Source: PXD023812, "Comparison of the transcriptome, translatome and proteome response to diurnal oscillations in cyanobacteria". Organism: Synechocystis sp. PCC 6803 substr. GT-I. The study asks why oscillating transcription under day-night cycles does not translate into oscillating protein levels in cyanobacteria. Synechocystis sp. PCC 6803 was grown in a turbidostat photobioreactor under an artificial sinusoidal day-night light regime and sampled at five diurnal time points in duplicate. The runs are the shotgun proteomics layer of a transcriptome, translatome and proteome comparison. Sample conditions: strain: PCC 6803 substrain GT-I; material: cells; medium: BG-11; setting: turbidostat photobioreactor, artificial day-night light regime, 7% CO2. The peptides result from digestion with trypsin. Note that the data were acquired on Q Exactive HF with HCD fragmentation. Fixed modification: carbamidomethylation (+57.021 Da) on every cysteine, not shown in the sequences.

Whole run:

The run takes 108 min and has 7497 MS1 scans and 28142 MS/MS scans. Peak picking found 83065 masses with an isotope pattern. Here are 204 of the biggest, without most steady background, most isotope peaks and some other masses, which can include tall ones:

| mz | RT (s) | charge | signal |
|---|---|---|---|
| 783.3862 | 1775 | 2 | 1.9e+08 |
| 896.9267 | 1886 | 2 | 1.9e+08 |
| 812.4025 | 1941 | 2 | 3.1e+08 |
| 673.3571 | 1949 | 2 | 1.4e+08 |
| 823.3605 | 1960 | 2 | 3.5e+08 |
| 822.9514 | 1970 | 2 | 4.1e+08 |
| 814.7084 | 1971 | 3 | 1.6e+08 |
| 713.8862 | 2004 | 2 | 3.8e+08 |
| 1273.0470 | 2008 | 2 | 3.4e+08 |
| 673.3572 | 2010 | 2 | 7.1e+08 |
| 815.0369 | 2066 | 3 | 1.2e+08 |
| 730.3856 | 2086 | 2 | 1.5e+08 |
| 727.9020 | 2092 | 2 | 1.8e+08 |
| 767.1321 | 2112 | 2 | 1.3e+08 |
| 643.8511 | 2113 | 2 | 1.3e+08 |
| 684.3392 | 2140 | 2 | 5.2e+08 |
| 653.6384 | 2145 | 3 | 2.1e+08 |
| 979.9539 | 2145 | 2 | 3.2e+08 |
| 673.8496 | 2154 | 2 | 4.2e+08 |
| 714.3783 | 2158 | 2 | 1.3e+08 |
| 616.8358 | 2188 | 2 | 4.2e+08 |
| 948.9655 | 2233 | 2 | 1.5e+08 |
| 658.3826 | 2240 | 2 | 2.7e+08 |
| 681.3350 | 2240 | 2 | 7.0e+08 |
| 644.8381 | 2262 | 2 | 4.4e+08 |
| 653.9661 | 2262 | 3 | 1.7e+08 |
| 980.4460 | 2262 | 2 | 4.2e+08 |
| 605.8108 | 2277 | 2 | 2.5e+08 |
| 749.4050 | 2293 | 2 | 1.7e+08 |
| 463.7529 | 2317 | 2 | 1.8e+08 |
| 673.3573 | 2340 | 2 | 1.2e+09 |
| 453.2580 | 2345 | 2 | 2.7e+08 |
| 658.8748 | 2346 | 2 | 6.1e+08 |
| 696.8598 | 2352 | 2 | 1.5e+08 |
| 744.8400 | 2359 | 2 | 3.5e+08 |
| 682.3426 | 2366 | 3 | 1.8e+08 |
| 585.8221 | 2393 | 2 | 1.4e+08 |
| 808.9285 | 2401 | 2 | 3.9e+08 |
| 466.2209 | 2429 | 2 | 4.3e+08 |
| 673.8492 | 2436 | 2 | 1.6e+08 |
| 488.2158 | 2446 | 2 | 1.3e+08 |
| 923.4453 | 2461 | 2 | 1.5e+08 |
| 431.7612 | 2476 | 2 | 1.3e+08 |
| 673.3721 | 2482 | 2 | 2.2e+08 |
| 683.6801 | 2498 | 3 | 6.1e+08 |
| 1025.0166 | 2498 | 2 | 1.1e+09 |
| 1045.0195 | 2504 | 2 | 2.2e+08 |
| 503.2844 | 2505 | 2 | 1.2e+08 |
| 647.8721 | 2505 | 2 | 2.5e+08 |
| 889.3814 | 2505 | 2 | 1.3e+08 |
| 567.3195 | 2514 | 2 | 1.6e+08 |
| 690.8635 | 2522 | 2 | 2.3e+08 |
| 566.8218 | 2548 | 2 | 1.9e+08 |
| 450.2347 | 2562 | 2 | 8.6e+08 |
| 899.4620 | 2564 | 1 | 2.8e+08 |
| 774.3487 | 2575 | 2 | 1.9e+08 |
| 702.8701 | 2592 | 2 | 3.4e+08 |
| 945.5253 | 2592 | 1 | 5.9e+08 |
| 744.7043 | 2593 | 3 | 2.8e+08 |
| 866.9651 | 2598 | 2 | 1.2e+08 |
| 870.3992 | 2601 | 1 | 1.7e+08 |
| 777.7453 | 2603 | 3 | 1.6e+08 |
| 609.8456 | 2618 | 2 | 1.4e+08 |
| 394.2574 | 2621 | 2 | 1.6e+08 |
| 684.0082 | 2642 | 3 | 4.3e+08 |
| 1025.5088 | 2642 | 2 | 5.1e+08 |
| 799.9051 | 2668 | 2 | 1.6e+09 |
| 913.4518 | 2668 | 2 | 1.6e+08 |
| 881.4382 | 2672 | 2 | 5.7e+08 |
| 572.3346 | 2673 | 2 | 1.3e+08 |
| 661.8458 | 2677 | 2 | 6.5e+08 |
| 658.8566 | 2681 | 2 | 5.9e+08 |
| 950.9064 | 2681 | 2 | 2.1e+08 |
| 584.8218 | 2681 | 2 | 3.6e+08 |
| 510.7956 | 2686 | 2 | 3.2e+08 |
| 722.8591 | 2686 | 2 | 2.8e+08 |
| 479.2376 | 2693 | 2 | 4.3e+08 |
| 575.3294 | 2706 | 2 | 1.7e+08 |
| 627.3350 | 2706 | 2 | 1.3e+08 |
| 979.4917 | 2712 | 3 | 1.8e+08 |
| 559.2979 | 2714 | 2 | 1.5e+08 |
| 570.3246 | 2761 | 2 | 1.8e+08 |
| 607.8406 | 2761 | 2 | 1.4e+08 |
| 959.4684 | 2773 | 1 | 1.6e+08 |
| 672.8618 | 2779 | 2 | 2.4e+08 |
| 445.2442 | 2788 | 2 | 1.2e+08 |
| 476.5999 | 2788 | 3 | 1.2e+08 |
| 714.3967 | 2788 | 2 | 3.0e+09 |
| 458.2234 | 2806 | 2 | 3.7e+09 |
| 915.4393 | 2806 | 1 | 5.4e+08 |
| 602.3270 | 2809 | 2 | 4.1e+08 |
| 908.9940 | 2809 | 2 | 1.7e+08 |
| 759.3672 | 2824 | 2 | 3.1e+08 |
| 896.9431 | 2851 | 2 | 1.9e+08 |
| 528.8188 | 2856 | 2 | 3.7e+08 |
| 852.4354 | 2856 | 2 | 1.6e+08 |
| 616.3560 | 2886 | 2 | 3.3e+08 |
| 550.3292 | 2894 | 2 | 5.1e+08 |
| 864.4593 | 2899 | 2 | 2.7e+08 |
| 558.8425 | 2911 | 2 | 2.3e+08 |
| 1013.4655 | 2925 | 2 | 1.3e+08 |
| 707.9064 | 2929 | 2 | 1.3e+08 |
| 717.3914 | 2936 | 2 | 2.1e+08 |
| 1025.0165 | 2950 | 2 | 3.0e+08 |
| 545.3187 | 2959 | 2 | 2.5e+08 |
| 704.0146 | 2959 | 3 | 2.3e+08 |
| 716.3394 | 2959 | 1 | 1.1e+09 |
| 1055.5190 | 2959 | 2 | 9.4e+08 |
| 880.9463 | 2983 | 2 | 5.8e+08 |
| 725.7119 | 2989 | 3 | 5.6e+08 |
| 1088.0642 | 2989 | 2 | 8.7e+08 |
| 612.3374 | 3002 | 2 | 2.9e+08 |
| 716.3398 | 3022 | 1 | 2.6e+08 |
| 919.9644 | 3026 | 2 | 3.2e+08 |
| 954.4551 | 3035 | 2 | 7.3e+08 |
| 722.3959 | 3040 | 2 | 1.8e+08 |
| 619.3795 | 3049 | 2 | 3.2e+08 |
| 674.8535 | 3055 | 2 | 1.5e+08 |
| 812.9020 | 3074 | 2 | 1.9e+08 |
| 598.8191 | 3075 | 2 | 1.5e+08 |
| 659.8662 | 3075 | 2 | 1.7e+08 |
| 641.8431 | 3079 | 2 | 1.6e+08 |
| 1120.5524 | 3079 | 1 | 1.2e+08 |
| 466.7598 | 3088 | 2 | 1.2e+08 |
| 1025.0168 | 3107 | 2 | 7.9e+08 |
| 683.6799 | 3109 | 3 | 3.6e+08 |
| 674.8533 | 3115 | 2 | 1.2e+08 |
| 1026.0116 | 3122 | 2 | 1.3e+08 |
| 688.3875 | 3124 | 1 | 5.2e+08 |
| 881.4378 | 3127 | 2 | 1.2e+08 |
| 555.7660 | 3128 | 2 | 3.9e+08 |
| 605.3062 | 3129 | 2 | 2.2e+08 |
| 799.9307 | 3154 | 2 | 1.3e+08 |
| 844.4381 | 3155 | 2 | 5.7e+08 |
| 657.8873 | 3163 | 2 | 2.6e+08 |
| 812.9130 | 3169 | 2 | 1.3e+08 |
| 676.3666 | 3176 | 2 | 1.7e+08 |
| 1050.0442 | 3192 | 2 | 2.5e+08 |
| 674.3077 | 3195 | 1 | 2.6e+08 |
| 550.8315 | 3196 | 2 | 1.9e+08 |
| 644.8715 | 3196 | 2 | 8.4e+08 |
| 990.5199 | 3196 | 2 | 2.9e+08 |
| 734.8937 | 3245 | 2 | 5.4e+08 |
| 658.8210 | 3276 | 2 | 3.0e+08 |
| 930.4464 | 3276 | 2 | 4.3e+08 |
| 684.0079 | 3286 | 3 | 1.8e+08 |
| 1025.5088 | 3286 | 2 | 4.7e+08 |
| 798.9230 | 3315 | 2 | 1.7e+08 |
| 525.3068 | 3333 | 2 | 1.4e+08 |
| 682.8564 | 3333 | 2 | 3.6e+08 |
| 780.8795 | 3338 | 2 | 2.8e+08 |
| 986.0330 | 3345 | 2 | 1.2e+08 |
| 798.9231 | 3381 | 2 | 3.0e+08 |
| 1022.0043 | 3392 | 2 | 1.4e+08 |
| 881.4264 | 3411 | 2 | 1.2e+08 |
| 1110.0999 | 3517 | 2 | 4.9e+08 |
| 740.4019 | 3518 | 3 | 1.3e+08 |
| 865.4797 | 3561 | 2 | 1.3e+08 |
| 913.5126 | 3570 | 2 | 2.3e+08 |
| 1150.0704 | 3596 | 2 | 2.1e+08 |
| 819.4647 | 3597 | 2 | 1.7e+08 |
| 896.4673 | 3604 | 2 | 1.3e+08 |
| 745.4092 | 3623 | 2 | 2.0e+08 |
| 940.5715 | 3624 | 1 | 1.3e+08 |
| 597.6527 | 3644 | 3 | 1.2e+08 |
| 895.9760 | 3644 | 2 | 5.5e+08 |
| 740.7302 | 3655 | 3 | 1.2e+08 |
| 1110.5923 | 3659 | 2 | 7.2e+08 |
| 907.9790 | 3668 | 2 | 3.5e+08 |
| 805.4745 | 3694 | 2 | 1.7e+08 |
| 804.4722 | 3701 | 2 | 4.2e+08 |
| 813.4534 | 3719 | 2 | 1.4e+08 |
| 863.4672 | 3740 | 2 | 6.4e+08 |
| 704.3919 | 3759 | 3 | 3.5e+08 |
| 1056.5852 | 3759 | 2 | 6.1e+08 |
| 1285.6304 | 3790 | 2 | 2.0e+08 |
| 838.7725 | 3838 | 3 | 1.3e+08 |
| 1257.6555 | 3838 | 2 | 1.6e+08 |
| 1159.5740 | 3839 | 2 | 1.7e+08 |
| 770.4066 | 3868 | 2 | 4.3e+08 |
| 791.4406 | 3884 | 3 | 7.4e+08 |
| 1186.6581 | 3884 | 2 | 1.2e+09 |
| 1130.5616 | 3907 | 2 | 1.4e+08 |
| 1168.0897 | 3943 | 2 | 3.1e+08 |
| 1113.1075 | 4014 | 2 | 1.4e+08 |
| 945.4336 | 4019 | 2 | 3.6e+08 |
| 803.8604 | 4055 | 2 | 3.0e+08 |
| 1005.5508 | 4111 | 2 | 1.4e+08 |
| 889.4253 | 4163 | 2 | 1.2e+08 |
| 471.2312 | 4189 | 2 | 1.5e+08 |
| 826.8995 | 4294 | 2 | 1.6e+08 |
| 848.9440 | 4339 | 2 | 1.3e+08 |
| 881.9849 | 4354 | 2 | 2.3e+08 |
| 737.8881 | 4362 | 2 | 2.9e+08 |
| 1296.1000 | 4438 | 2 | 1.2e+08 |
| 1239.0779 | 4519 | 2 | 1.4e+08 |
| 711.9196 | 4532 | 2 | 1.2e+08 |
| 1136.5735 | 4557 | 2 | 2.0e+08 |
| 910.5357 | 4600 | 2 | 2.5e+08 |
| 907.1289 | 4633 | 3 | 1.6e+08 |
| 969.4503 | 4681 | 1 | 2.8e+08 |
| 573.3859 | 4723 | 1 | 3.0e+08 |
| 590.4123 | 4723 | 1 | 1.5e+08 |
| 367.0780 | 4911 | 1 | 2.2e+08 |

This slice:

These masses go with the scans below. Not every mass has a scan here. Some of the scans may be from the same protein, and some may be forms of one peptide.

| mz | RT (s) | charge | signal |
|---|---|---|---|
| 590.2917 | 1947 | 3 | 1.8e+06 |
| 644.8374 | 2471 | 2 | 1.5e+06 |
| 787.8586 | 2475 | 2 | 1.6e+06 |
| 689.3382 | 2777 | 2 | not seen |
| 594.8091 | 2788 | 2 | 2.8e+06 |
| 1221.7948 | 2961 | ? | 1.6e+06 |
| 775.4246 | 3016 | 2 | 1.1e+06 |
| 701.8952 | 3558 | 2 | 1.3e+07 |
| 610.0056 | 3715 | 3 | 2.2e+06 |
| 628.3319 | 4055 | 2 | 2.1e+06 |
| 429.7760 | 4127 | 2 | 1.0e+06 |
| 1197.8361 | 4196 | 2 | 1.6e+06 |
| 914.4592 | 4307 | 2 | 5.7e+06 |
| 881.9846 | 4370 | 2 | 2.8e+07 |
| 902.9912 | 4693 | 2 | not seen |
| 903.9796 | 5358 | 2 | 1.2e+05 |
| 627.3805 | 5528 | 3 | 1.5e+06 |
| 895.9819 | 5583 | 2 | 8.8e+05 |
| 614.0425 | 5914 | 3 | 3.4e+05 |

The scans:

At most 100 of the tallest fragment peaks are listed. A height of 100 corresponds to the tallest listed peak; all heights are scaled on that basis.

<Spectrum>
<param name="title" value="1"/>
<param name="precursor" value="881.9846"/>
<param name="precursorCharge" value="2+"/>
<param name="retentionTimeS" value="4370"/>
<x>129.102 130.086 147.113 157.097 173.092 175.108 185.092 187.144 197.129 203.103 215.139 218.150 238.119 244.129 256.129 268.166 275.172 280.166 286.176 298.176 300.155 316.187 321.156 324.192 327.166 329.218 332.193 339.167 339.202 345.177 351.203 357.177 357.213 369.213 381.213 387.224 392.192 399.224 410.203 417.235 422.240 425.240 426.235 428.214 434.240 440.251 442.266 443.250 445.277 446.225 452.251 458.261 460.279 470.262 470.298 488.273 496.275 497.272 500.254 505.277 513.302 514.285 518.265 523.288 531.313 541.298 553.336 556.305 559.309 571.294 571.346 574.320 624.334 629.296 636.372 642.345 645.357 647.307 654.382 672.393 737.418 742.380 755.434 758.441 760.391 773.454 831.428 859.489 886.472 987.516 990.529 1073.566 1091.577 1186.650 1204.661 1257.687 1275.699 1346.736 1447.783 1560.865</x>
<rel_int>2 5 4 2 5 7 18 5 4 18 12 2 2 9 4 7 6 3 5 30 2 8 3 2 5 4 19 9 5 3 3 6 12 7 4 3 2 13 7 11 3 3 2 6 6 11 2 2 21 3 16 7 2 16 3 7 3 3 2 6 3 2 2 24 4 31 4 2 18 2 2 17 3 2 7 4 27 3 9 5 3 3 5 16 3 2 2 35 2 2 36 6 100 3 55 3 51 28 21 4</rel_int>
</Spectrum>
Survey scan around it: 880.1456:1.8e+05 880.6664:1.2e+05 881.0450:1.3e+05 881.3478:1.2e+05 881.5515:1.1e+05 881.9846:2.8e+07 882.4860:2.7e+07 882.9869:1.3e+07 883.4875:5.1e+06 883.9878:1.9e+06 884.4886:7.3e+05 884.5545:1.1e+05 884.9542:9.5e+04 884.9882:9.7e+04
Assigned peaks: 147.113 [y(1) +K] | 218.150 [y(2) +A] | 275.172 [y(3) +G] | 332.193 [y(4) +G] | 445.277 [y(5) +L] | 574.320 [y(6) +E] | 645.357 [y(7) +A] | 758.441 [y(8) +L] | 859.489 [y(9) +T] | 990.529 [y(10) +M] | 1091.577 [y(11) +T] | 1204.661 [y(12) +I] | 1275.699 [y(13) +A] | 1346.736 [y(14) +A] | 1447.783 [y(15) +T] | 1560.865 [y(16) +L] | 203.103 [b(2) +TT] | 316.187 [b(3) +L] | 417.235 [b(4) +T] | 488.273 [b(5) +A] | 559.309 [b(6) +A] | 672.393 [b(7) +I] | 129.102 [y(1)-H2O] | 130.086 [y(1)-NH3] | 556.305 [y(6)-H2O] | 1073.566 [y(11)-H2O] | 1186.650 [y(12)-H2O] | 1257.687 [y(13)-H2O] | 185.092 [b(2)-H2O] | 298.176 [b(3)-H2O] | 399.224 [b(4)-H2O] | 470.262 [b(5)-H2O] | 541.298 [b(6)-H2O] | 654.382 [b(7)-H2O] | 755.434 [b(8)-H2O] | 886.472 [b(9)-H2O] | 987.516 [b(10)-H2O] | 175.108 [a(2)] | 460.279 [a(5)] | 531.313 [a(6)] | 173.092 [internal-TA] | 187.144 [internal-TL-CO] | 197.129 [internal-TL-H2O] | 215.139 [internal-TL] | 244.129 [internal-TAA] | 268.166 [internal-LTA-H2O] | 286.176 [internal-LTA] | 300.155 [internal-ELG] | 357.177 [internal-ELGG] | 357.213 [internal-LTAA] | 387.224 [internal-TLTA]
Match: TTLTAAITMTLAELGGAK (almost certain, 99%)

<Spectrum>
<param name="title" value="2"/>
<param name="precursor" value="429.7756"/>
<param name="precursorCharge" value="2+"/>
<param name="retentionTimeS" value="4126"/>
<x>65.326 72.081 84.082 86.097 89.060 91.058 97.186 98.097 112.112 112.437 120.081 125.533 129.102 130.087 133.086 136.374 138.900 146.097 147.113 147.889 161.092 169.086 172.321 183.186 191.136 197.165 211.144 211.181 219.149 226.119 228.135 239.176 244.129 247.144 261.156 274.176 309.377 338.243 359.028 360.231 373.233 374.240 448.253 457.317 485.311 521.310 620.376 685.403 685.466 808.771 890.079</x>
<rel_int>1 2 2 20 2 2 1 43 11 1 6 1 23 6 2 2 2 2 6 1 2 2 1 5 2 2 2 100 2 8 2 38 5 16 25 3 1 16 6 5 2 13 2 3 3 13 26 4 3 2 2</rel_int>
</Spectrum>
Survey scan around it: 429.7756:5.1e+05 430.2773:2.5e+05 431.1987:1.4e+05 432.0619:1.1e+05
Assigned peaks: 147.113 [y(1) +K] | 261.156 [y(2) +N] | 374.240 [y(3) +L] | 521.310 [y(4) +F] | 620.376 [y(5) +V] | 239.176 [b(2) +[Delta:H(2)C(2)]-LV] | 338.243 [b(3) +V] | 485.311 [b(4) +F] | 129.102 [y(1)-H2O] | 130.087 [y(1)-NH3] | 244.129 [y(2)-NH3] | 112.112 [a(1)] | 211.181 [a(2)] | 457.317 [a(4)] | 219.149 [internal-VF-CO] | 228.135 [internal-LN] | 247.144 [internal-VF] | 360.231 [internal-VFL] | 72.081 [imm. V] | 84.082 [imm. K-NH3] | 86.097 [imm. L/I] | 120.081 [imm. F]
Match: [Delta:H(2)C(2)]-LVVFLNK (highly likely, 85%)

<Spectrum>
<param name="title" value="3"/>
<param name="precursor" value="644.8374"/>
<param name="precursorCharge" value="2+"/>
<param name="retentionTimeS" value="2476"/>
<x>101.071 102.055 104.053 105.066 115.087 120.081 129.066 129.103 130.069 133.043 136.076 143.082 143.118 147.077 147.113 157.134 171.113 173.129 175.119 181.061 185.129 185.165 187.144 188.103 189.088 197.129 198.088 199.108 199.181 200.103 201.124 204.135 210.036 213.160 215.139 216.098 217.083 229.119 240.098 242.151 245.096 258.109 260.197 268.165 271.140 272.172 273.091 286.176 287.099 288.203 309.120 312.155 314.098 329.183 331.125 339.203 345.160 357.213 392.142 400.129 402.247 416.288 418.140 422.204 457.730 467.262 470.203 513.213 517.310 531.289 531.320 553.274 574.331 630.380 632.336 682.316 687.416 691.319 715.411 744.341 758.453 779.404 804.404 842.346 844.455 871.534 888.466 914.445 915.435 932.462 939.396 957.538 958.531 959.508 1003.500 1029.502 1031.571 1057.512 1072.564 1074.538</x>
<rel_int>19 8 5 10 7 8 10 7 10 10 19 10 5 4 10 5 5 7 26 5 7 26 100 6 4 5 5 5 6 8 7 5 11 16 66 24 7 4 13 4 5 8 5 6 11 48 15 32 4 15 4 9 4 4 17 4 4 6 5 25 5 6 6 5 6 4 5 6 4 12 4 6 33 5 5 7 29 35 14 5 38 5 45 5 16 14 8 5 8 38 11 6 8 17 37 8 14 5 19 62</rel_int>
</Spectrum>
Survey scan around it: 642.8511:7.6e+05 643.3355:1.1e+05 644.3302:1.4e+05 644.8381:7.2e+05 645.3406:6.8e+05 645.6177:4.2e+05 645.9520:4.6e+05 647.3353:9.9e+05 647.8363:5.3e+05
Assigned peaks: 175.119 [y(1) +R] | 288.203 [y(2) +L] | 531.289 [y(4) +NE] | 691.319 [y(5) +C] | 804.404 [y(6) +L] | 932.462 [y(7) +Q] | 1003.500 [y(8) +A] | 1074.538 [y(9) +A] | 215.139 [b(2) +TL] | 286.176 [b(3) +A] | 357.213 [b(4) +A] | 914.445 [y(7)-H2O] | 915.435 [y(7)-NH3] | 457.730 [y(7)-H2O(2+)] | 1057.512 [y(9)-NH3] | 197.129 [b(2)-H2O] | 268.165 [b(3)-H2O] | 339.203 [b(4)-H2O] | 467.262 [b(5)-H2O] | 187.144 [a(2)] | 271.140 [internal-AAQ] | 101.071 [imm. Q] | 102.055 [imm. E] | 133.043 [imm. C(cam)]
Match: TLAAQLCNELR (almost certain, 99%)

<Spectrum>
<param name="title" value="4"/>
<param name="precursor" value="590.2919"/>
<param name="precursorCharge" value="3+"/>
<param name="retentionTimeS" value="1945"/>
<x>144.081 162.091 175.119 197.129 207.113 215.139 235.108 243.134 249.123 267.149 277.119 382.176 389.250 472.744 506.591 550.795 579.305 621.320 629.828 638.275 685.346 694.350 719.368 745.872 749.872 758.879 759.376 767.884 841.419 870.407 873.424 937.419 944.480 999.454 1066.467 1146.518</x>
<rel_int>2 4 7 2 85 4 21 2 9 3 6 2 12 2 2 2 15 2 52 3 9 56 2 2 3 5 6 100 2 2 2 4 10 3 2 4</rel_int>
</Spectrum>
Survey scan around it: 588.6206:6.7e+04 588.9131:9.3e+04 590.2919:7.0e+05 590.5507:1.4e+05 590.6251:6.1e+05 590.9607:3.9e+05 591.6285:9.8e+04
Assigned peaks: 175.119 [y(1) +R] | 389.250 [y(3) +TL] | 719.368 [y(6) +SQD] | 944.480 [y(8) +PQ] | 472.744 [y(8)(2+)] | 550.795 [y(9)(2+) +R] | 579.305 [y(10)(2+) +G] | 629.828 [y(11)(2+) +T] | 694.350 [y(12)(2+) +E] | 767.884 [y(13)(2+) +F] | 841.419 [y(14)(2+) +F] | 235.108 [b(2) +SF] | 382.176 [b(3) +F] | 621.320 [y(11)-NH3(2+)] | 685.346 [y(12)-H2O(2+)] | 758.879 [y(13)-H2O(2+)] | 759.376 [y(13)-NH3(2+)] | 207.113 [a(2)] | 197.129 [internal-TL-H2O] | 215.139 [internal-TL] | 249.123 [internal-FE-CO] | 277.119 [internal-FE]
Match: SFFETGRPQSQDTLR (almost certain, 99%)

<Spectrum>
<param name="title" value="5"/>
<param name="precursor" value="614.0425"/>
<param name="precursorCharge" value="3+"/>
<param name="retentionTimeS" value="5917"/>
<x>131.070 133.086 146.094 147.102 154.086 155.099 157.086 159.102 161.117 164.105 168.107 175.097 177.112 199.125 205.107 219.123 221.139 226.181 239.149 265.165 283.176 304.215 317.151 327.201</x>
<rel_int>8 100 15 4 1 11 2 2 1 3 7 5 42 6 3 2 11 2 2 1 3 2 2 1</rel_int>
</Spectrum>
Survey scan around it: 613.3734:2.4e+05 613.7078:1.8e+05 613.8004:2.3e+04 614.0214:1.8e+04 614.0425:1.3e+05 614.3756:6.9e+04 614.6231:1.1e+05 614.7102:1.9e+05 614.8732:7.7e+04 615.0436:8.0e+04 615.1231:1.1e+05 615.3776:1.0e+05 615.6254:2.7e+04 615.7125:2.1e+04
Assigned peaks: no assignments
Match: no peptide assigned

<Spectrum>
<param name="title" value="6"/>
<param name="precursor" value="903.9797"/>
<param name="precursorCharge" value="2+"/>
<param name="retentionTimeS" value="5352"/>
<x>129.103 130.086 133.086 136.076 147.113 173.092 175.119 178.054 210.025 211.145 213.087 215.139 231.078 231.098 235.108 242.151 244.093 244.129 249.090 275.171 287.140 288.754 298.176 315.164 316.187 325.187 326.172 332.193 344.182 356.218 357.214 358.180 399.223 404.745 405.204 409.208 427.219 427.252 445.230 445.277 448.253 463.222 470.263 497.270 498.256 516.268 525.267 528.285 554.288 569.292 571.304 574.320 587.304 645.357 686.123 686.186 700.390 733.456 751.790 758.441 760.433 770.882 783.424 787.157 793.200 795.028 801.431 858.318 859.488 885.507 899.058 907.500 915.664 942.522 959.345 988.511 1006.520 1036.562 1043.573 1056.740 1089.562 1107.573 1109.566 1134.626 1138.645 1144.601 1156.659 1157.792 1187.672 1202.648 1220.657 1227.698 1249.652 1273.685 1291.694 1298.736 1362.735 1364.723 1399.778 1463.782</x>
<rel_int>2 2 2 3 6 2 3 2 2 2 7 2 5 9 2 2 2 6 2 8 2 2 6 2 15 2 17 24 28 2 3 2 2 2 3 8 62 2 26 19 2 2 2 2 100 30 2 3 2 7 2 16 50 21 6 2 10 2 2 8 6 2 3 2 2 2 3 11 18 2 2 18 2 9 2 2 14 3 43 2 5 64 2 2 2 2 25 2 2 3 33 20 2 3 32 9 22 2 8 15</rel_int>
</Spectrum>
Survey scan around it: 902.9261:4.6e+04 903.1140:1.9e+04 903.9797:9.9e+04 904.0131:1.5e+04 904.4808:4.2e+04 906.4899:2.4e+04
Against scan 1, this peptide measures about 43.99 Da heavier. Shared peaks include that scan's y(1), y(3), y(4), y(5), y(6), y(7), y(8) and y(9).
Assigned peaks: 147.113 [y(1) +K] | 275.171 [y(3) +GA] | 332.193 [y(4) +G] | 445.277 [y(5) +L] | 574.320 [y(6) +E] | 645.357 [y(7) +A] | 758.441 [y(8) +L] | 859.488 [y(9) +T] | 1006.520 [y(10) +M[Oxidation]] | 1107.573 [y(11) +T] | 554.288 [y(11)(2+)] | 1220.657 [y(12) +I] | 1291.694 [y(13) +A] | 1362.735 [y(14) +A] | 1463.782 [y(15) +T] | 231.098 [b(2) +[Formyl]-TT] | 344.182 [b(3) +L] | 445.230 [b(4) +T] | 516.268 [b(5) +A] | 587.304 [b(6) +A] | 700.390 [b(7) +I] | 801.431 [b(8) +T] | 129.103 [y(1)-H2O] | 130.086 [y(1)-NH3] | 315.164 [y(4)-NH3] | 942.522 [y(10)-CH4SO] | 988.511 [y(10)-H2O] | 1043.573 [y(11)-CH4SO] | 1089.562 [y(11)-H2O] | 1156.659 [y(12)-CH4SO] | 1202.648 [y(12)-H2O] | 1227.698 [y(13)-CH4SO] | 1273.685 [y(13)-H2O] | 1298.736 [y(14)-CH4SO] | 1399.778 [y(15)-CH4SO] | 213.087 [b(2)-H2O] | 326.172 [b(3)-H2O] | 427.219 [b(4)-H2O] | 498.256 [b(5)-H2O] | 569.292 [b(6)-H2O] | 783.424 [b(8)-H2O] | 1144.601 [b(11)-H2O] | 316.187 [a(3)] | 173.092 [internal-TA] | 215.139 [internal-TL] | 231.078 [internal-TM[Oxidation]-H2O] | 244.129 [internal-TAA] | 249.090 [internal-TM[Oxidation]] | 357.214 [internal-LTAA] | 427.252 [internal-LAEL] | 463.222 [internal-ITM[Oxidation]T]
Match: [Formyl]-TTLTAAITM[Oxidation]TLAELGGAK (more likely than not, 65%); alternatively T[Formyl]TLTAAITM[Oxidation]TLAELGGAK (less likely, 10%); alternatively TT[Formyl]LTAAITM[Oxidation]TLAELGGAK (less likely, 10%)
The site of the modification is ambiguous.

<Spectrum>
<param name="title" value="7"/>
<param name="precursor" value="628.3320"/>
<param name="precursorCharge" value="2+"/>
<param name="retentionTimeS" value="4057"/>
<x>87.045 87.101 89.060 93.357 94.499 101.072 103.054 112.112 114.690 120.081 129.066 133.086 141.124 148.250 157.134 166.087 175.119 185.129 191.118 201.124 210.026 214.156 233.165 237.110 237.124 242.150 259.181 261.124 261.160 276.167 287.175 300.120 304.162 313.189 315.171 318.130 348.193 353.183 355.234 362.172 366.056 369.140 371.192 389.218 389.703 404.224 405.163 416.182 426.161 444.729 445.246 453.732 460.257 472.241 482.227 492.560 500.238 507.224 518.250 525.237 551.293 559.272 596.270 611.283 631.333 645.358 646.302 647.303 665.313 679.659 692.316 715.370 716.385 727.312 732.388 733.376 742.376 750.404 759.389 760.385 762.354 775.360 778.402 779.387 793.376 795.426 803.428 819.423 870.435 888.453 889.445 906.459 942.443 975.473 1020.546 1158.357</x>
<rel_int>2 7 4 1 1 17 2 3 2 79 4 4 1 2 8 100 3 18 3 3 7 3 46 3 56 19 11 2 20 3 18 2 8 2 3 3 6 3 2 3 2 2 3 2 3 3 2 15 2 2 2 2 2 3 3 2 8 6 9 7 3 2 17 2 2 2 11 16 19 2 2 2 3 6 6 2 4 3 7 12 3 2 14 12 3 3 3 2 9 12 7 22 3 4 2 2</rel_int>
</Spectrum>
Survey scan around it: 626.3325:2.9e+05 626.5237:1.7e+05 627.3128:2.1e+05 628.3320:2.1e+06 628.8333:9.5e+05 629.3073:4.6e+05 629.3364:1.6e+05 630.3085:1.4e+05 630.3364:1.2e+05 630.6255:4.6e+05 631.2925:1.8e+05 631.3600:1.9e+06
Assigned peaks: no assignments
Match: unassigned

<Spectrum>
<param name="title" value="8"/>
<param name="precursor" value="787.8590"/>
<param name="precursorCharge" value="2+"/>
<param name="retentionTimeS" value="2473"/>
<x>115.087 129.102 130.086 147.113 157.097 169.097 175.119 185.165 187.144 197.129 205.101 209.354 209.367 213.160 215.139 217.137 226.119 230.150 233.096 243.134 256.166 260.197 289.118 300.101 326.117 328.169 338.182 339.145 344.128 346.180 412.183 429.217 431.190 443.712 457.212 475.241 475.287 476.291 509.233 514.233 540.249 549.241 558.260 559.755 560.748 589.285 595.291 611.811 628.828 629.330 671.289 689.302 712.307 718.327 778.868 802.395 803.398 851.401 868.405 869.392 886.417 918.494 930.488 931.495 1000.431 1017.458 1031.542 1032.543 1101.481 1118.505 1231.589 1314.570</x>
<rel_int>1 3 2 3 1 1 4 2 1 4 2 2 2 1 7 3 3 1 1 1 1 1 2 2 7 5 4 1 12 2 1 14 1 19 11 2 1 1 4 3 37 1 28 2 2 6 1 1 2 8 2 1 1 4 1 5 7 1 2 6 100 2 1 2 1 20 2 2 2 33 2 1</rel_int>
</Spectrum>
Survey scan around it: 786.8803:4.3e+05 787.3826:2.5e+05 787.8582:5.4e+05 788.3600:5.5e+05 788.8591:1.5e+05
Assigned peaks: 175.119 [y(1) +R] | 338.182 [y(2) +Y] | 475.241 [y(3) +H] | 589.285 [y(4) +N] | 718.327 [y(5) +E] | 886.417 [y(7) +PA] | 443.712 [y(7)(2+)] | 1017.458 [y(8) +M] | 509.233 [y(8)(2+)] | 1118.505 [y(9) +T] | 559.755 [y(9)(2+)] | 1231.589 [y(10) +I] | 344.128 [b(3) +[Gln->pyro-Glu]-QTM] | 457.212 [b(4) +I] | 558.260 [b(5) +T] | 689.302 [b(6) +M] | 868.405 [y(7)-H2O] | 869.392 [y(7)-NH3] | 1000.431 [y(8)-NH3] | 1101.481 [y(9)-NH3] | 326.117 [b(3)-H2O] | 540.249 [b(5)-H2O] | 671.289 [b(6)-H2O] | 429.217 [a(4)] | 169.097 [internal-PA] | 187.144 [internal-IT-CO] | 197.129 [internal-IT-H2O] | 205.101 [internal-TM-CO] | 215.139 [internal-IT] | 233.096 [internal-TM] | 328.169 [internal-TMI-H2O] | 346.180 [internal-TMI] | 412.183 [internal-PAEN] | 549.241 [internal-PAENH] | 712.307 [internal-PAENHY]
Match: [Gln->pyro-Glu]-QTMITMPAENHYR (almost certain, 99%)

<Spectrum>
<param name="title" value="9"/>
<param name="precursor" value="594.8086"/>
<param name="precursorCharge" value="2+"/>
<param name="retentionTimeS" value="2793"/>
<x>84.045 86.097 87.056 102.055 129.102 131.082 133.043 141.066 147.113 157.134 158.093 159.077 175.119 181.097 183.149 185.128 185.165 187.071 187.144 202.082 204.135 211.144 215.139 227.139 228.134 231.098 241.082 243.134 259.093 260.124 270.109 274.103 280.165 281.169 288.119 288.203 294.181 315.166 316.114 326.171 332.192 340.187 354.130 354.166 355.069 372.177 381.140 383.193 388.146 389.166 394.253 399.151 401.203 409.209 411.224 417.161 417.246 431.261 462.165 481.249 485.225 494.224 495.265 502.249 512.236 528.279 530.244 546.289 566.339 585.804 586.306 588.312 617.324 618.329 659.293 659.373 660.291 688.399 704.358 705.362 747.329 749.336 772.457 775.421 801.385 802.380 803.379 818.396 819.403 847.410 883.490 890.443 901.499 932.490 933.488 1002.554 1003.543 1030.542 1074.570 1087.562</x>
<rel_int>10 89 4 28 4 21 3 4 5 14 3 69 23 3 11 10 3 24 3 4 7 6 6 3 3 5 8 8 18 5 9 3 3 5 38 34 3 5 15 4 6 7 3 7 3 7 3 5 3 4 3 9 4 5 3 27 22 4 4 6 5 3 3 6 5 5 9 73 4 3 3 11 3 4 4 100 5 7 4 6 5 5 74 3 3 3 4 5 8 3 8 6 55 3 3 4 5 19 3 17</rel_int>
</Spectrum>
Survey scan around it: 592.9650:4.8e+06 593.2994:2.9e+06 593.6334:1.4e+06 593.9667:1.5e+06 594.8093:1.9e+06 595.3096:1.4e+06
Assigned peaks: 175.119 [y(1) +R] | 288.203 [y(2) +L] | 417.246 [y(3) +E] | 546.289 [y(4) +E] | 659.373 [y(5) +L] | 772.457 [y(6) +L] | 901.499 [y(7) +E] | 1030.542 [y(8) +E] | 1087.562 [y(9) +G] | 159.077 [b(2) +TG] | 288.119 [b(3) +E] | 417.161 [b(4) +E] | 530.244 [b(5) +L] | 158.093 [y(1)-NH3] | 528.279 [y(4)-H2O] | 883.490 [y(7)-H2O] | 141.066 [b(2)-H2O] | 270.109 [b(3)-H2O] | 399.151 [b(4)-H2O] | 512.236 [b(5)-H2O] | 131.082 [a(2)] | 260.124 [a(3)] | 389.166 [a(4)] | 502.249 [a(5)] | 585.804 [parent-H2O(2+)] | 187.071 [internal-GE] | 215.139 [internal-EL-CO] | 231.098 [internal-EE-CO] | 241.082 [internal-EE-H2O] | 243.134 [internal-EL] | 259.093 [internal-EE] | 316.114 [internal-GEE] | 354.166 [internal-EEL-H2O] | 372.177 [internal-EEL] | 84.045 [imm. E-H2O] | 86.097 [imm. L/I] | 102.055 [imm. E] | 586.306 [parent-H2O(2+)+i]
Match: TGEELLEELR (almost certain, 99%)

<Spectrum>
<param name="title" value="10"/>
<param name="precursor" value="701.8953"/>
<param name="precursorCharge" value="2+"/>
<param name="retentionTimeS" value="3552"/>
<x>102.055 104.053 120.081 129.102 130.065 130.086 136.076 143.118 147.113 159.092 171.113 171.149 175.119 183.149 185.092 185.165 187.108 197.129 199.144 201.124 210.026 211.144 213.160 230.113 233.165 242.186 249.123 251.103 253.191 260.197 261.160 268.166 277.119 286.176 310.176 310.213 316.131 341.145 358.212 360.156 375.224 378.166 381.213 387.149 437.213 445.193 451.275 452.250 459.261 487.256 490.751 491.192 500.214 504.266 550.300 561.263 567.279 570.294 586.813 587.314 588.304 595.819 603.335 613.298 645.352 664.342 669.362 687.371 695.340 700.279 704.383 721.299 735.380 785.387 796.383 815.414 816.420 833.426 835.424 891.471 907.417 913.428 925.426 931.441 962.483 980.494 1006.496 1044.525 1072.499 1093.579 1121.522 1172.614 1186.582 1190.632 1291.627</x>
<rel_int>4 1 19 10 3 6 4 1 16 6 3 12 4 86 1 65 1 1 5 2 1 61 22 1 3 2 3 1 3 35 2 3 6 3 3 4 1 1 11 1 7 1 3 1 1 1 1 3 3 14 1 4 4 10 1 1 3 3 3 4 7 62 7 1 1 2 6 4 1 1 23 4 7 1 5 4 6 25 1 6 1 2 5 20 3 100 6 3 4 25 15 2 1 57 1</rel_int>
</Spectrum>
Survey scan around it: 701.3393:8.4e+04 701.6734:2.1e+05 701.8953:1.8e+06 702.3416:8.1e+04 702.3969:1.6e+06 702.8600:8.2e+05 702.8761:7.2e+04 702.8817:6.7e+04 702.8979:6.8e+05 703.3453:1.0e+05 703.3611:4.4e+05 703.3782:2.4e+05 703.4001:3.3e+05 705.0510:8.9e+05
Assigned peaks: 147.113 [y(1) +K] | 260.197 [y(2) +L] | 375.224 [y(3) +D] | 504.266 [y(4) +E] | 603.335 [y(5) +V] | 704.383 [y(6) +T] | 833.426 [y(7) +E] | 980.494 [y(8) +F] | 490.751 [y(8)(2+)] | 1093.579 [y(9) +L] | 1190.632 [y(10) +P] | 595.819 [y(10)(2+)] | 645.352 [y(11)(2+) +V] | 213.160 [b(2) +IV] | 310.213 [b(3) +P] | 129.102 [y(1)-H2O] | 130.086 [y(1)-NH3] | 242.186 [y(2)-H2O] | 815.414 [y(7)-H2O] | 962.483 [y(8)-H2O] | 1172.614 [y(10)-H2O] | 586.813 [y(10)-H2O(2+)] | 185.165 [a(2)] | 183.149 [internal-PL-CO] | 197.129 [internal-VP] | 201.124 [internal-TV] | 211.144 [internal-PL] | 233.165 [internal-LF-CO] | 249.123 [internal-FE-CO] | 261.160 [internal-LF] | 277.119 [internal-FE] | 358.212 [internal-PLF] | 360.156 [internal-FET-H2O] | 378.166 [internal-FET] | 445.193 [internal-TVED] | 487.256 [internal-PLFE] | 588.304 [internal-PLFET] | 687.371 [internal-PLFETV] | 102.055 [imm. E] | 120.081 [imm. F] | 587.314 [y(10)-H2O(2+)+i]
Match: IVPLFETVEDLK (almost certain, 99%)

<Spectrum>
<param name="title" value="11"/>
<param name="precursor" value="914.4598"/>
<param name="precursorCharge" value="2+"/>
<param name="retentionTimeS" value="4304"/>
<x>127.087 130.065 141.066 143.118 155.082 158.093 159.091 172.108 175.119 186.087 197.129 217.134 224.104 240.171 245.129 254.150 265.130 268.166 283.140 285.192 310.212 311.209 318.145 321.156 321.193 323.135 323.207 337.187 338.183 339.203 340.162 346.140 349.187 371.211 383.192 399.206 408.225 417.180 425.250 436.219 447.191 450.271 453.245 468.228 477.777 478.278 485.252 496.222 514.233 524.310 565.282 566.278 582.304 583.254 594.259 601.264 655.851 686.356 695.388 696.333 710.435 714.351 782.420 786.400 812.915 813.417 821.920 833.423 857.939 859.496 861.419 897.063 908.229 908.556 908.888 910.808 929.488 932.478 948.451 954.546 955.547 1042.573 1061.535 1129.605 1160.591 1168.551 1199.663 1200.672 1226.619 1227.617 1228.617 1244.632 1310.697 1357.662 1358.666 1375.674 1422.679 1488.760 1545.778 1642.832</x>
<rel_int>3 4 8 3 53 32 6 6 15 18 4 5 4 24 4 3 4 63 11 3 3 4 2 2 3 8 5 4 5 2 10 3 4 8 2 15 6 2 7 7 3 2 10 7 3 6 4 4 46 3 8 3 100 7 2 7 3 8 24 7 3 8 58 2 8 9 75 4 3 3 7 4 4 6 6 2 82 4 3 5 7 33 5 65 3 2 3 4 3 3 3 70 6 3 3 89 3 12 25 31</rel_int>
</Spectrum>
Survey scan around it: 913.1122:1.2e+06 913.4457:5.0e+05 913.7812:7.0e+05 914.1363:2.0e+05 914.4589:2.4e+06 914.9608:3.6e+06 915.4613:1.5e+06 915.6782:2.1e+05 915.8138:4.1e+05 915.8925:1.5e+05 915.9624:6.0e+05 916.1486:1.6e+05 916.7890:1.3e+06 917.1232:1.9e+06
Assigned peaks: 175.119 [y(1) +R] | 338.183 [y(2) +Y] | 485.252 [y(3) +F] | 582.304 [y(4) +P] | 695.388 [y(5) +L] | 782.420 [y(6) +S] | 929.488 [y(7) +F] | 1042.573 [y(8) +L] | 1129.605 [y(9) +S] | 1244.632 [y(10) +D] | 1375.674 [y(11) +M] | 1488.760 [y(12) +I] | 1545.778 [y(13) +G] | 1642.832 [y(14) +P] | 821.920 [y(14)(2+)] | 186.087 [b(2) +NA] | 283.140 [b(3) +P] | 340.162 [b(4) +G] | 453.245 [b(5) +I] | 321.156 [y(2)-NH3] | 468.228 [y(3)-NH3] | 565.282 [y(4)-NH3] | 1226.619 [y(10)-H2O] | 1227.617 [y(10)-NH3] | 1357.662 [y(11)-H2O] | 812.915 [y(14)-H2O(2+)] | 265.130 [b(3)-H2O] | 323.135 [b(4)-NH3] | 436.219 [b(5)-NH3] | 566.278 [b(6)-H2O] | 158.093 [a(2)] | 425.250 [a(5)] | 127.087 [internal-PG-CO] | 155.082 [internal-PG] | 217.134 [internal-PF-CO] | 245.129 [internal-PF] | 268.166 [internal-PGI] | 339.203 [internal-APGI] | 399.206 [internal-PGIM] | 417.180 [internal-GIMD] | 447.191 [internal-IMDS] | 514.233 [internal-PGIMD] | 601.264 [internal-PGIMDS] | 813.417 [y(14)-H2O(2+)+i] | 1228.617 [y(10)-NH3+i] | 1358.666 [y(11)-H2O+i]
Match: NAPGIMDSLFSLPFYR (almost certain, 99%)

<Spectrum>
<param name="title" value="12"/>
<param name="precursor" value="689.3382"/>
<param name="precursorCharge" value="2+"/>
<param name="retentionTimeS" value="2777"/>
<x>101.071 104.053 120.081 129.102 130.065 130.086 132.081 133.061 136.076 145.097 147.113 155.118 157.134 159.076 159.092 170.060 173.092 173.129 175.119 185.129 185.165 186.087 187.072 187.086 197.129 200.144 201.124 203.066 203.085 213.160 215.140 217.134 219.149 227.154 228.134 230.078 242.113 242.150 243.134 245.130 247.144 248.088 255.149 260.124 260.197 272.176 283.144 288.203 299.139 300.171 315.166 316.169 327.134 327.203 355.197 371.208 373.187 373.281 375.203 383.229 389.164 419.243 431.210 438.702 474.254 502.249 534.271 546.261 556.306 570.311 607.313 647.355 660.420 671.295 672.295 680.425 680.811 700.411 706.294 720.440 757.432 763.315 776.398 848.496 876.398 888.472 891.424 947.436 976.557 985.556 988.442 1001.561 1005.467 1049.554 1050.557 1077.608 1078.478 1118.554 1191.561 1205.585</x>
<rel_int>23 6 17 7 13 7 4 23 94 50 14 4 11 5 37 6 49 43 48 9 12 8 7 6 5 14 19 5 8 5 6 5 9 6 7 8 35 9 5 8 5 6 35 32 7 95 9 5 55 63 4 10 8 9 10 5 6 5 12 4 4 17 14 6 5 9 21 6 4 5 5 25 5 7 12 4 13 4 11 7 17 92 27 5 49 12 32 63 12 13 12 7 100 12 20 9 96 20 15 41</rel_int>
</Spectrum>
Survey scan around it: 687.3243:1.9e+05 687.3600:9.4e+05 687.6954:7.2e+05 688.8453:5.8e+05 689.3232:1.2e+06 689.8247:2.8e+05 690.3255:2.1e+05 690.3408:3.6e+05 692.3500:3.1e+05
Assigned peaks: 175.119 [y(1) +R] | 288.203 [y(2) +L] | 419.243 [y(3) +M] | 534.271 [y(4) +D] | 647.355 [y(5) +I] | 776.398 [y(6) +E] | 891.424 [y(7) +D] | 1005.467 [y(8) +N] | 1118.554 [y(9) +I] | 1205.585 [y(10) +S] | 173.092 [b(2) +TA] | 260.124 [b(3) +S] | 988.442 [y(8)-NH3] | 242.113 [b(3)-H2O] | 355.197 [b(4)-H2O] | 145.097 [a(2)] | 315.166 [internal-SIN] | 104.053 [imm. M]
Match: TASINDEIDMLR (almost certain, 99%)

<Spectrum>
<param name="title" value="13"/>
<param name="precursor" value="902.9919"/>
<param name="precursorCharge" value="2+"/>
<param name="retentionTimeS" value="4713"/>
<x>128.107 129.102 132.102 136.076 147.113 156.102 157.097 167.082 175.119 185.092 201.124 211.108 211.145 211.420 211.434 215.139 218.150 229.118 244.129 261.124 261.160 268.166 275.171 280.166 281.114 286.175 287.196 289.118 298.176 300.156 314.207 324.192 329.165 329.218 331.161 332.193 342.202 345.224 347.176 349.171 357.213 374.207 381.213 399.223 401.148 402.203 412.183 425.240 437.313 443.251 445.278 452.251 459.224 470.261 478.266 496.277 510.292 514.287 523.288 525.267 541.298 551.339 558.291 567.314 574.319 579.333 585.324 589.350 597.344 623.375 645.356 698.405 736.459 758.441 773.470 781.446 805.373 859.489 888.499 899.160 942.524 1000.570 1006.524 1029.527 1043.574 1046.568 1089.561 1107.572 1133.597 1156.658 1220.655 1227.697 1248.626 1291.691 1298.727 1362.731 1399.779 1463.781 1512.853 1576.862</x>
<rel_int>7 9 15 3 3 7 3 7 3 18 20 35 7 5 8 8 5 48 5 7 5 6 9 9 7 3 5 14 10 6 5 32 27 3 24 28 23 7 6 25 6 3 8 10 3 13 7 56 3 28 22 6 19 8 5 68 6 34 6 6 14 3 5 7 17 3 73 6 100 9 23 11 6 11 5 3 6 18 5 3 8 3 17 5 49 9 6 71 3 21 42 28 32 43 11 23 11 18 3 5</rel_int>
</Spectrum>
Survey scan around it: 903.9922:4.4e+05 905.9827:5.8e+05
Against scan 1, the neutral mass is about 42.01 Da heavier. Recurring here: that scan's y(2), y(3), y(4), y(5), y(6), y(7), y(8) and y(9).
Assigned peaks: 147.113 [y(1) +K] | 218.150 [y(2) +A] | 275.171 [y(3) +G] | 332.193 [y(4) +G] | 445.278 [y(5) +L] | 574.319 [y(6) +E] | 645.356 [y(7) +A] | 758.441 [y(8) +L] | 859.489 [y(9) +T] | 1006.524 [y(10) +M[Oxidation]] | 1107.572 [y(11) +T] | 1220.655 [y(12) +I] | 1291.691 [y(13) +A] | 1362.731 [y(14) +A] | 1463.781 [y(15) +T] | 1576.862 [y(16) +L] | 229.118 [b(2) +[Delta:H(2)C(2)]-TT] | 342.202 [b(3) +L] | 443.251 [b(4) +T] | 514.287 [b(5) +A] | 585.324 [b(6) +A] | 698.405 [b(7) +I] | 129.102 [y(1)-H2O] | 942.524 [y(10)-CH4SO] | 1043.574 [y(11)-CH4SO] | 1089.561 [y(11)-H2O] | 1156.658 [y(12)-CH4SO] | 1227.697 [y(13)-CH4SO] | 1298.727 [y(14)-CH4SO] | 1399.779 [y(15)-CH4SO] | 211.108 [b(2)-H2O] | 324.192 [b(3)-H2O] | 425.240 [b(4)-H2O] | 496.277 [b(5)-H2O] | 567.314 [b(6)-H2O] | 781.446 [b(8)-H2O] | 1029.527 [b(10)-H2O] | 201.124 [a(2)] | 314.207 [a(3)] | 215.139 [internal-TL] | 244.129 [internal-TAA] | 268.166 [internal-LTA-H2O] | 286.175 [internal-LTA] | 300.156 [internal-ELG] | 357.213 [internal-LTAA]
Match: [Delta:H(2)C(2)]-TTLTAAITM[Oxidation]TLAELGGAK (highly likely, 90%)

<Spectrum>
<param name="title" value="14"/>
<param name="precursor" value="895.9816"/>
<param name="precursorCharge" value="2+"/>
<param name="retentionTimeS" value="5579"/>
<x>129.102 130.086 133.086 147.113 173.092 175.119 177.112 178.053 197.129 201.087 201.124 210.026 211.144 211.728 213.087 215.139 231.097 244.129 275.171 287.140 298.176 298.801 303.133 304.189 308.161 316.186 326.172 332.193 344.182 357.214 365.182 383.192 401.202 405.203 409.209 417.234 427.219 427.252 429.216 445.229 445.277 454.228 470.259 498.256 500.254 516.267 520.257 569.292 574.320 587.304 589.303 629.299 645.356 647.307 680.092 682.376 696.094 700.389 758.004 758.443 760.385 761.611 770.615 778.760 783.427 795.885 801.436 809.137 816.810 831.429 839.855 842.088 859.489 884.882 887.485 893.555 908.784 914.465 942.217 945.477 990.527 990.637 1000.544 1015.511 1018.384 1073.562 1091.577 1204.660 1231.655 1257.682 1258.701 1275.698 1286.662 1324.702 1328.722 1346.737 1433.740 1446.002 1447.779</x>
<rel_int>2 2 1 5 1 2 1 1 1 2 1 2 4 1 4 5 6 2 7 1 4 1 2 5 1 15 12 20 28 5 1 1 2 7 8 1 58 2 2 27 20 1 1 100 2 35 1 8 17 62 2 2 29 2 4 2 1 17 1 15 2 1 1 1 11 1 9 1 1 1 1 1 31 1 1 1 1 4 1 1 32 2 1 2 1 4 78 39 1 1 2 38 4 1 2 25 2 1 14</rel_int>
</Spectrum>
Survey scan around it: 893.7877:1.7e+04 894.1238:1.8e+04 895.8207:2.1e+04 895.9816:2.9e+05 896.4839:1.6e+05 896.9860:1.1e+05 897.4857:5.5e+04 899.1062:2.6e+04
Compared with scan 1, this peptide measures about 27.99 Da heavier. The peaks in common include scan 1's y(8), y(9), y(10), y(11), y(12), y(13), y(14) and y(15). Moved by the same mass: that scan's b(2) to 231.097, b(3) to 344.182, b(4) to 445.229, b(5) to 516.267, b(6) to 587.304.
Assigned peaks: 147.113 [y(1) +K] | 275.171 [y(3) +GA] | 332.193 [y(4) +G] | 445.277 [y(5) +L] | 574.320 [y(6) +E] | 645.356 [y(7) +A] | 758.443 [y(8) +L] | 859.489 [y(9) +T] | 990.527 [y(10) +M] | 1091.577 [y(11) +T] | 1204.660 [y(12) +I] | 1275.698 [y(13) +A] | 1346.737 [y(14) +A] | 1447.779 [y(15) +T] | 231.097 [b(2) +[Formyl]-TT] | 344.182 [b(3) +L] | 445.229 [b(4) +T] | 516.267 [b(5) +A] | 587.304 [b(6) +A] | 700.389 [b(7) +I] | 801.436 [b(8) +T] | 129.102 [y(1)-H2O] | 130.086 [y(1)-NH3] | 201.124 [y(2)-NH3] | 1073.562 [y(11)-H2O] | 1257.682 [y(13)-H2O] | 1328.722 [y(14)-H2O] | 213.087 [b(2)-H2O] | 326.172 [b(3)-H2O] | 427.219 [b(4)-H2O] | 498.256 [b(5)-H2O] | 569.292 [b(6)-H2O] | 682.376 [b(7)-H2O] | 783.427 [b(8)-H2O] | 914.465 [b(9)-H2O] | 1015.511 [b(10)-H2O] | 316.186 [a(3)] | 417.234 [a(4)] | 173.092 [internal-TA] | 197.129 [internal-TL-H2O] | 201.087 [internal-AE] | 215.139 [internal-TL] | 244.129 [internal-TAA] | 357.214 [internal-LTAA] | 427.252 [internal-LAEL]
Match: [Formyl]-TTLTAAITMTLAELGGAK (more likely than not, 65%); alternatively TT[Formyl]LTAAITMTLAELGGAK (less likely, 10%); alternatively T[Formyl]TLTAAITMTLAELGGAK (less likely, 10%)
The site of the modification is ambiguous.

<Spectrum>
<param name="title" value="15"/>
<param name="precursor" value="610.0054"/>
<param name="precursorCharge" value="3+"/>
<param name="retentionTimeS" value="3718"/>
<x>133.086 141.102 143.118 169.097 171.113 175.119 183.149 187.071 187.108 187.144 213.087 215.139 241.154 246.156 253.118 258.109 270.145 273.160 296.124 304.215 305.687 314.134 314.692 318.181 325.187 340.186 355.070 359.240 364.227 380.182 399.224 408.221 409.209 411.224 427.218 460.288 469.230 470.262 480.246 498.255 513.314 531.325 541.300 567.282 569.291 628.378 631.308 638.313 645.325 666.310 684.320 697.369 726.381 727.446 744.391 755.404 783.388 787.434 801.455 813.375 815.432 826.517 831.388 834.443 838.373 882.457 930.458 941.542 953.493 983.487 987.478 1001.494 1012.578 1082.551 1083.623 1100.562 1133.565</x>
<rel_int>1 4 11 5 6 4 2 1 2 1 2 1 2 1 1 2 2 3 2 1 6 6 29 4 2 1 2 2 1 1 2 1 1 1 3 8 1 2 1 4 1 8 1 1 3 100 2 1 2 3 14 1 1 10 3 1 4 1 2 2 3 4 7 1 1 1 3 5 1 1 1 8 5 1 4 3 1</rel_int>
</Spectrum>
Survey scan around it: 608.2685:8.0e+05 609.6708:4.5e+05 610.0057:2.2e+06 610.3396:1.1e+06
Assigned peaks: no assignments
Match: unknown

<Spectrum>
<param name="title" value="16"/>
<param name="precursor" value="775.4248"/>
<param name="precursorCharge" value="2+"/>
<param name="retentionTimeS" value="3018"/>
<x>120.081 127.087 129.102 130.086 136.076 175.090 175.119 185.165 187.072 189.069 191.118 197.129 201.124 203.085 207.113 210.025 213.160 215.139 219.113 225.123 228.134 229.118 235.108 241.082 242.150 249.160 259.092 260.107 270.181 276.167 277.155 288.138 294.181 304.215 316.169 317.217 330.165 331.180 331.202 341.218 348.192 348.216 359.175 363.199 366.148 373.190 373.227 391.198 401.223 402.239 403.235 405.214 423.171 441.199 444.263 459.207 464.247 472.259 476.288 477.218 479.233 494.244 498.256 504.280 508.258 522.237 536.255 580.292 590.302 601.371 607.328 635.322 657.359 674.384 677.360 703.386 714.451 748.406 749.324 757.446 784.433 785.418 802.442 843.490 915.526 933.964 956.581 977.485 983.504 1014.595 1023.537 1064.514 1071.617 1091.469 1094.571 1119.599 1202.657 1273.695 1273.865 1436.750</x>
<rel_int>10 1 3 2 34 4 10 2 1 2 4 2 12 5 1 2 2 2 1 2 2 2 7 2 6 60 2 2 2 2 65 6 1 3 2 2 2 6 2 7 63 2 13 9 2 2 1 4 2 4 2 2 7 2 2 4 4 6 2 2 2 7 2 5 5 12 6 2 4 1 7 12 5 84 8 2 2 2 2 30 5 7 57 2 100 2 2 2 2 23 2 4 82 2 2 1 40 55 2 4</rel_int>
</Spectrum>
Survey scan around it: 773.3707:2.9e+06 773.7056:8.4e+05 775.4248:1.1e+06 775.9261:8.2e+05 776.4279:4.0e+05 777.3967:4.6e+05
Assigned peaks: 175.119 [y(1) +R] | 276.167 [y(2) +T] | 363.199 [y(3) +S] | 464.247 [y(4) +T] | 674.384 [y(6) +PL] | 802.442 [y(7) +Q] | 915.526 [y(8) +I] | 1014.595 [y(9) +V] | 1071.617 [y(10) +G] | 1202.657 [y(11) +M] | 1273.695 [y(12) +A] | 1436.750 [y(13) +Y] | 277.155 [b(2) +IY] | 348.192 [b(3) +A] | 479.233 [b(4) +M] | 536.255 [b(5) +G] | 635.322 [b(6) +V] | 748.406 [b(7) +I] | 657.359 [y(6)-NH3] | 784.433 [y(7)-H2O] | 785.418 [y(7)-NH3] | 249.160 [a(2)] | 508.258 [a(5)] | 607.328 [a(6)] | 175.090 [internal-AM-CO] | 185.165 [internal-VI-CO] | 189.069 [internal-MG] | 197.129 [internal-LT-H2O] | 203.085 [internal-AM] | 207.113 [internal-YA-CO] | 213.160 [internal-VI] | 215.139 [internal-LT] | 235.108 [internal-YA] | 242.150 [internal-IQ] | 260.107 [internal-AMG] | 270.181 [internal-GVI] | 288.138 [internal-MGV] | 341.218 [internal-VIQ] | 359.175 [internal-AMGV] | 366.148 [internal-YAM] | 401.223 [internal-MGVI] | 423.171 [internal-YAMG] | 136.076 [imm. Y]
Match: IYAMGVIQPLTSTR (almost certain, 99%)

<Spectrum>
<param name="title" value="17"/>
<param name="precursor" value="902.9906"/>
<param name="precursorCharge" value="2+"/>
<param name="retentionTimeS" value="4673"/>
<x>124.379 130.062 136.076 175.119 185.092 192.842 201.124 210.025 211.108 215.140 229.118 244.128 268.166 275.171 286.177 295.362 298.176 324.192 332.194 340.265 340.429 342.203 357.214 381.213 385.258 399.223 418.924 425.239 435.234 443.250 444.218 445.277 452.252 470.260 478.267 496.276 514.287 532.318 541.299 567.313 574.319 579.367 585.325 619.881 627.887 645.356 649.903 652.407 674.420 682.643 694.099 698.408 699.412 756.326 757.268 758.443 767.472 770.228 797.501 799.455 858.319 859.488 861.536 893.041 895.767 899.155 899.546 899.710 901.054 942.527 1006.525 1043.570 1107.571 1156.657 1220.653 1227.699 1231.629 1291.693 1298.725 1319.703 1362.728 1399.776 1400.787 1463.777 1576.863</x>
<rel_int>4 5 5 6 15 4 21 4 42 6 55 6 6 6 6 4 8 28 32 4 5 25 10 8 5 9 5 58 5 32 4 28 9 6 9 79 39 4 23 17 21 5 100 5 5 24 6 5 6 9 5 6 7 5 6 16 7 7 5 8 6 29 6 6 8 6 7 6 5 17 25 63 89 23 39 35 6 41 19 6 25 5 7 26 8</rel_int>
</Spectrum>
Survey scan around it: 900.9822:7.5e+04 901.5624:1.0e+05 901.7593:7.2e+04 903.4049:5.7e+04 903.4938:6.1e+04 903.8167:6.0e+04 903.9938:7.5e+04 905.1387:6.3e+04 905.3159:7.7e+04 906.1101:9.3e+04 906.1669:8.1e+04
Same precursor as scan 13. Shared peaks include that scan's y(9), y(10), y(11), y(12), y(13), y(14), y(15) and y(16).
Assigned peaks: 275.171 [y(3) +GAK] | 332.194 [y(4) +G] | 445.277 [y(5) +L] | 574.319 [y(6) +E] | 645.356 [y(7) +A] | 758.443 [y(8) +L] | 859.488 [y(9) +T] | 1006.525 [y(10) +M[Oxidation]] | 1107.571 [y(11) +T] | 1220.653 [y(12) +I] | 1291.693 [y(13) +A] | 1362.728 [y(14) +A] | 1463.777 [y(15) +T] | 1576.863 [y(16) +L] | 229.118 [b(2) +[Delta:H(2)C(2)]-TT] | 342.203 [b(3) +L] | 443.250 [b(4) +T] | 514.287 [b(5) +A] | 585.325 [b(6) +A] | 698.408 [b(7) +I] | 799.455 [b(8) +T] | 942.527 [y(10)-CH4SO] | 1043.570 [y(11)-CH4SO] | 1156.657 [y(12)-CH4SO] | 1227.699 [y(13)-CH4SO] | 1298.725 [y(14)-CH4SO] | 1399.776 [y(15)-CH4SO] | 211.108 [b(2)-H2O] | 324.192 [b(3)-H2O] | 425.239 [b(4)-H2O] | 496.276 [b(5)-H2O] | 567.313 [b(6)-H2O] | 201.124 [a(2)] | 215.140 [internal-TL] | 244.128 [internal-TAA] | 268.166 [internal-LTA-H2O] | 286.177 [internal-LTA] | 357.214 [internal-LTAA] | 1400.787 [y(15)-CH4SO+i]
Match: [Delta:H(2)C(2)]-TTLTAAITM[Oxidation]TLAELGGAK (highly likely, 90%)

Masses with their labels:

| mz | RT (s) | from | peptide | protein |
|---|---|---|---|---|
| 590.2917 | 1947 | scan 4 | SFFETGRPQSQDTLR | Sll1089 protein (P74251) |
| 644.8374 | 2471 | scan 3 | TLAAQLCNELR | uvrB |
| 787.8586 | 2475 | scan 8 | [Gln->pyro-Glu]-QTMITMPAENHYR | ppc |
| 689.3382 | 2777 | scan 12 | TASINDEIDMLR | uvrB |
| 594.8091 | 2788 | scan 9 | TGEELLEELR | ppc |
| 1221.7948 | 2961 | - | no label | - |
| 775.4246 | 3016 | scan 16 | IYAMGVIQPLTSTR | Sll1089 protein (P74251) |
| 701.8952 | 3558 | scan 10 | IVPLFETVEDLK | ppc |
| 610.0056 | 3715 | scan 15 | no label | - |
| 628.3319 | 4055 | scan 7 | no label | - |
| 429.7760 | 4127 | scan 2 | [Delta:H(2)C(2)]-LVVFLNK | tuf |
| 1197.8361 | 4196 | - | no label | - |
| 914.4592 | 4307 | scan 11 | NAPGIMDSLFSLPFYR | ppc |
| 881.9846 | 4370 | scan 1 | TTLTAAITMTLAELGGAK | tuf |
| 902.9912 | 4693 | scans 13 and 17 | [Delta:H(2)C(2)]-TTLTAAITM[Oxidation]TLAELGGAK | tuf |
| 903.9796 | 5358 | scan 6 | [Formyl]-TTLTAAITM[Oxidation]TLAELGGAK (site uncertain) | tuf |
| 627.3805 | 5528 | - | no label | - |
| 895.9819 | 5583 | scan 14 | [Formyl]-TTLTAAITMTLAELGGAK (site uncertain) | tuf |
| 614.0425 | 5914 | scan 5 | no label | - |

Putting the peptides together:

- Scans 1, 2, 6, 13, 14 and 17: 2 peptides of Elongation factor Tu (tuf, P74227). These scans cover residues 26-43 and 131-137 of its 399 residues.
- Scans 3 and 12: 2 peptides of UvrABC system protein B (uvrB, Q55170). These scans cover residues 69-79 and 113-124 of its 669 residues.
- Scans 4 and 16: 2 peptides of Sll1089 protein (sll1089, P74251). These scans cover residues 34-48 and 184-197 of its 213 residues.
- Scans 8, 9, 10 and 11: 4 peptides of Phosphoenolpyruvate carboxylase (ppc, P74299). These scans cover residues 431-453 and 606-633 of its 1034 residues.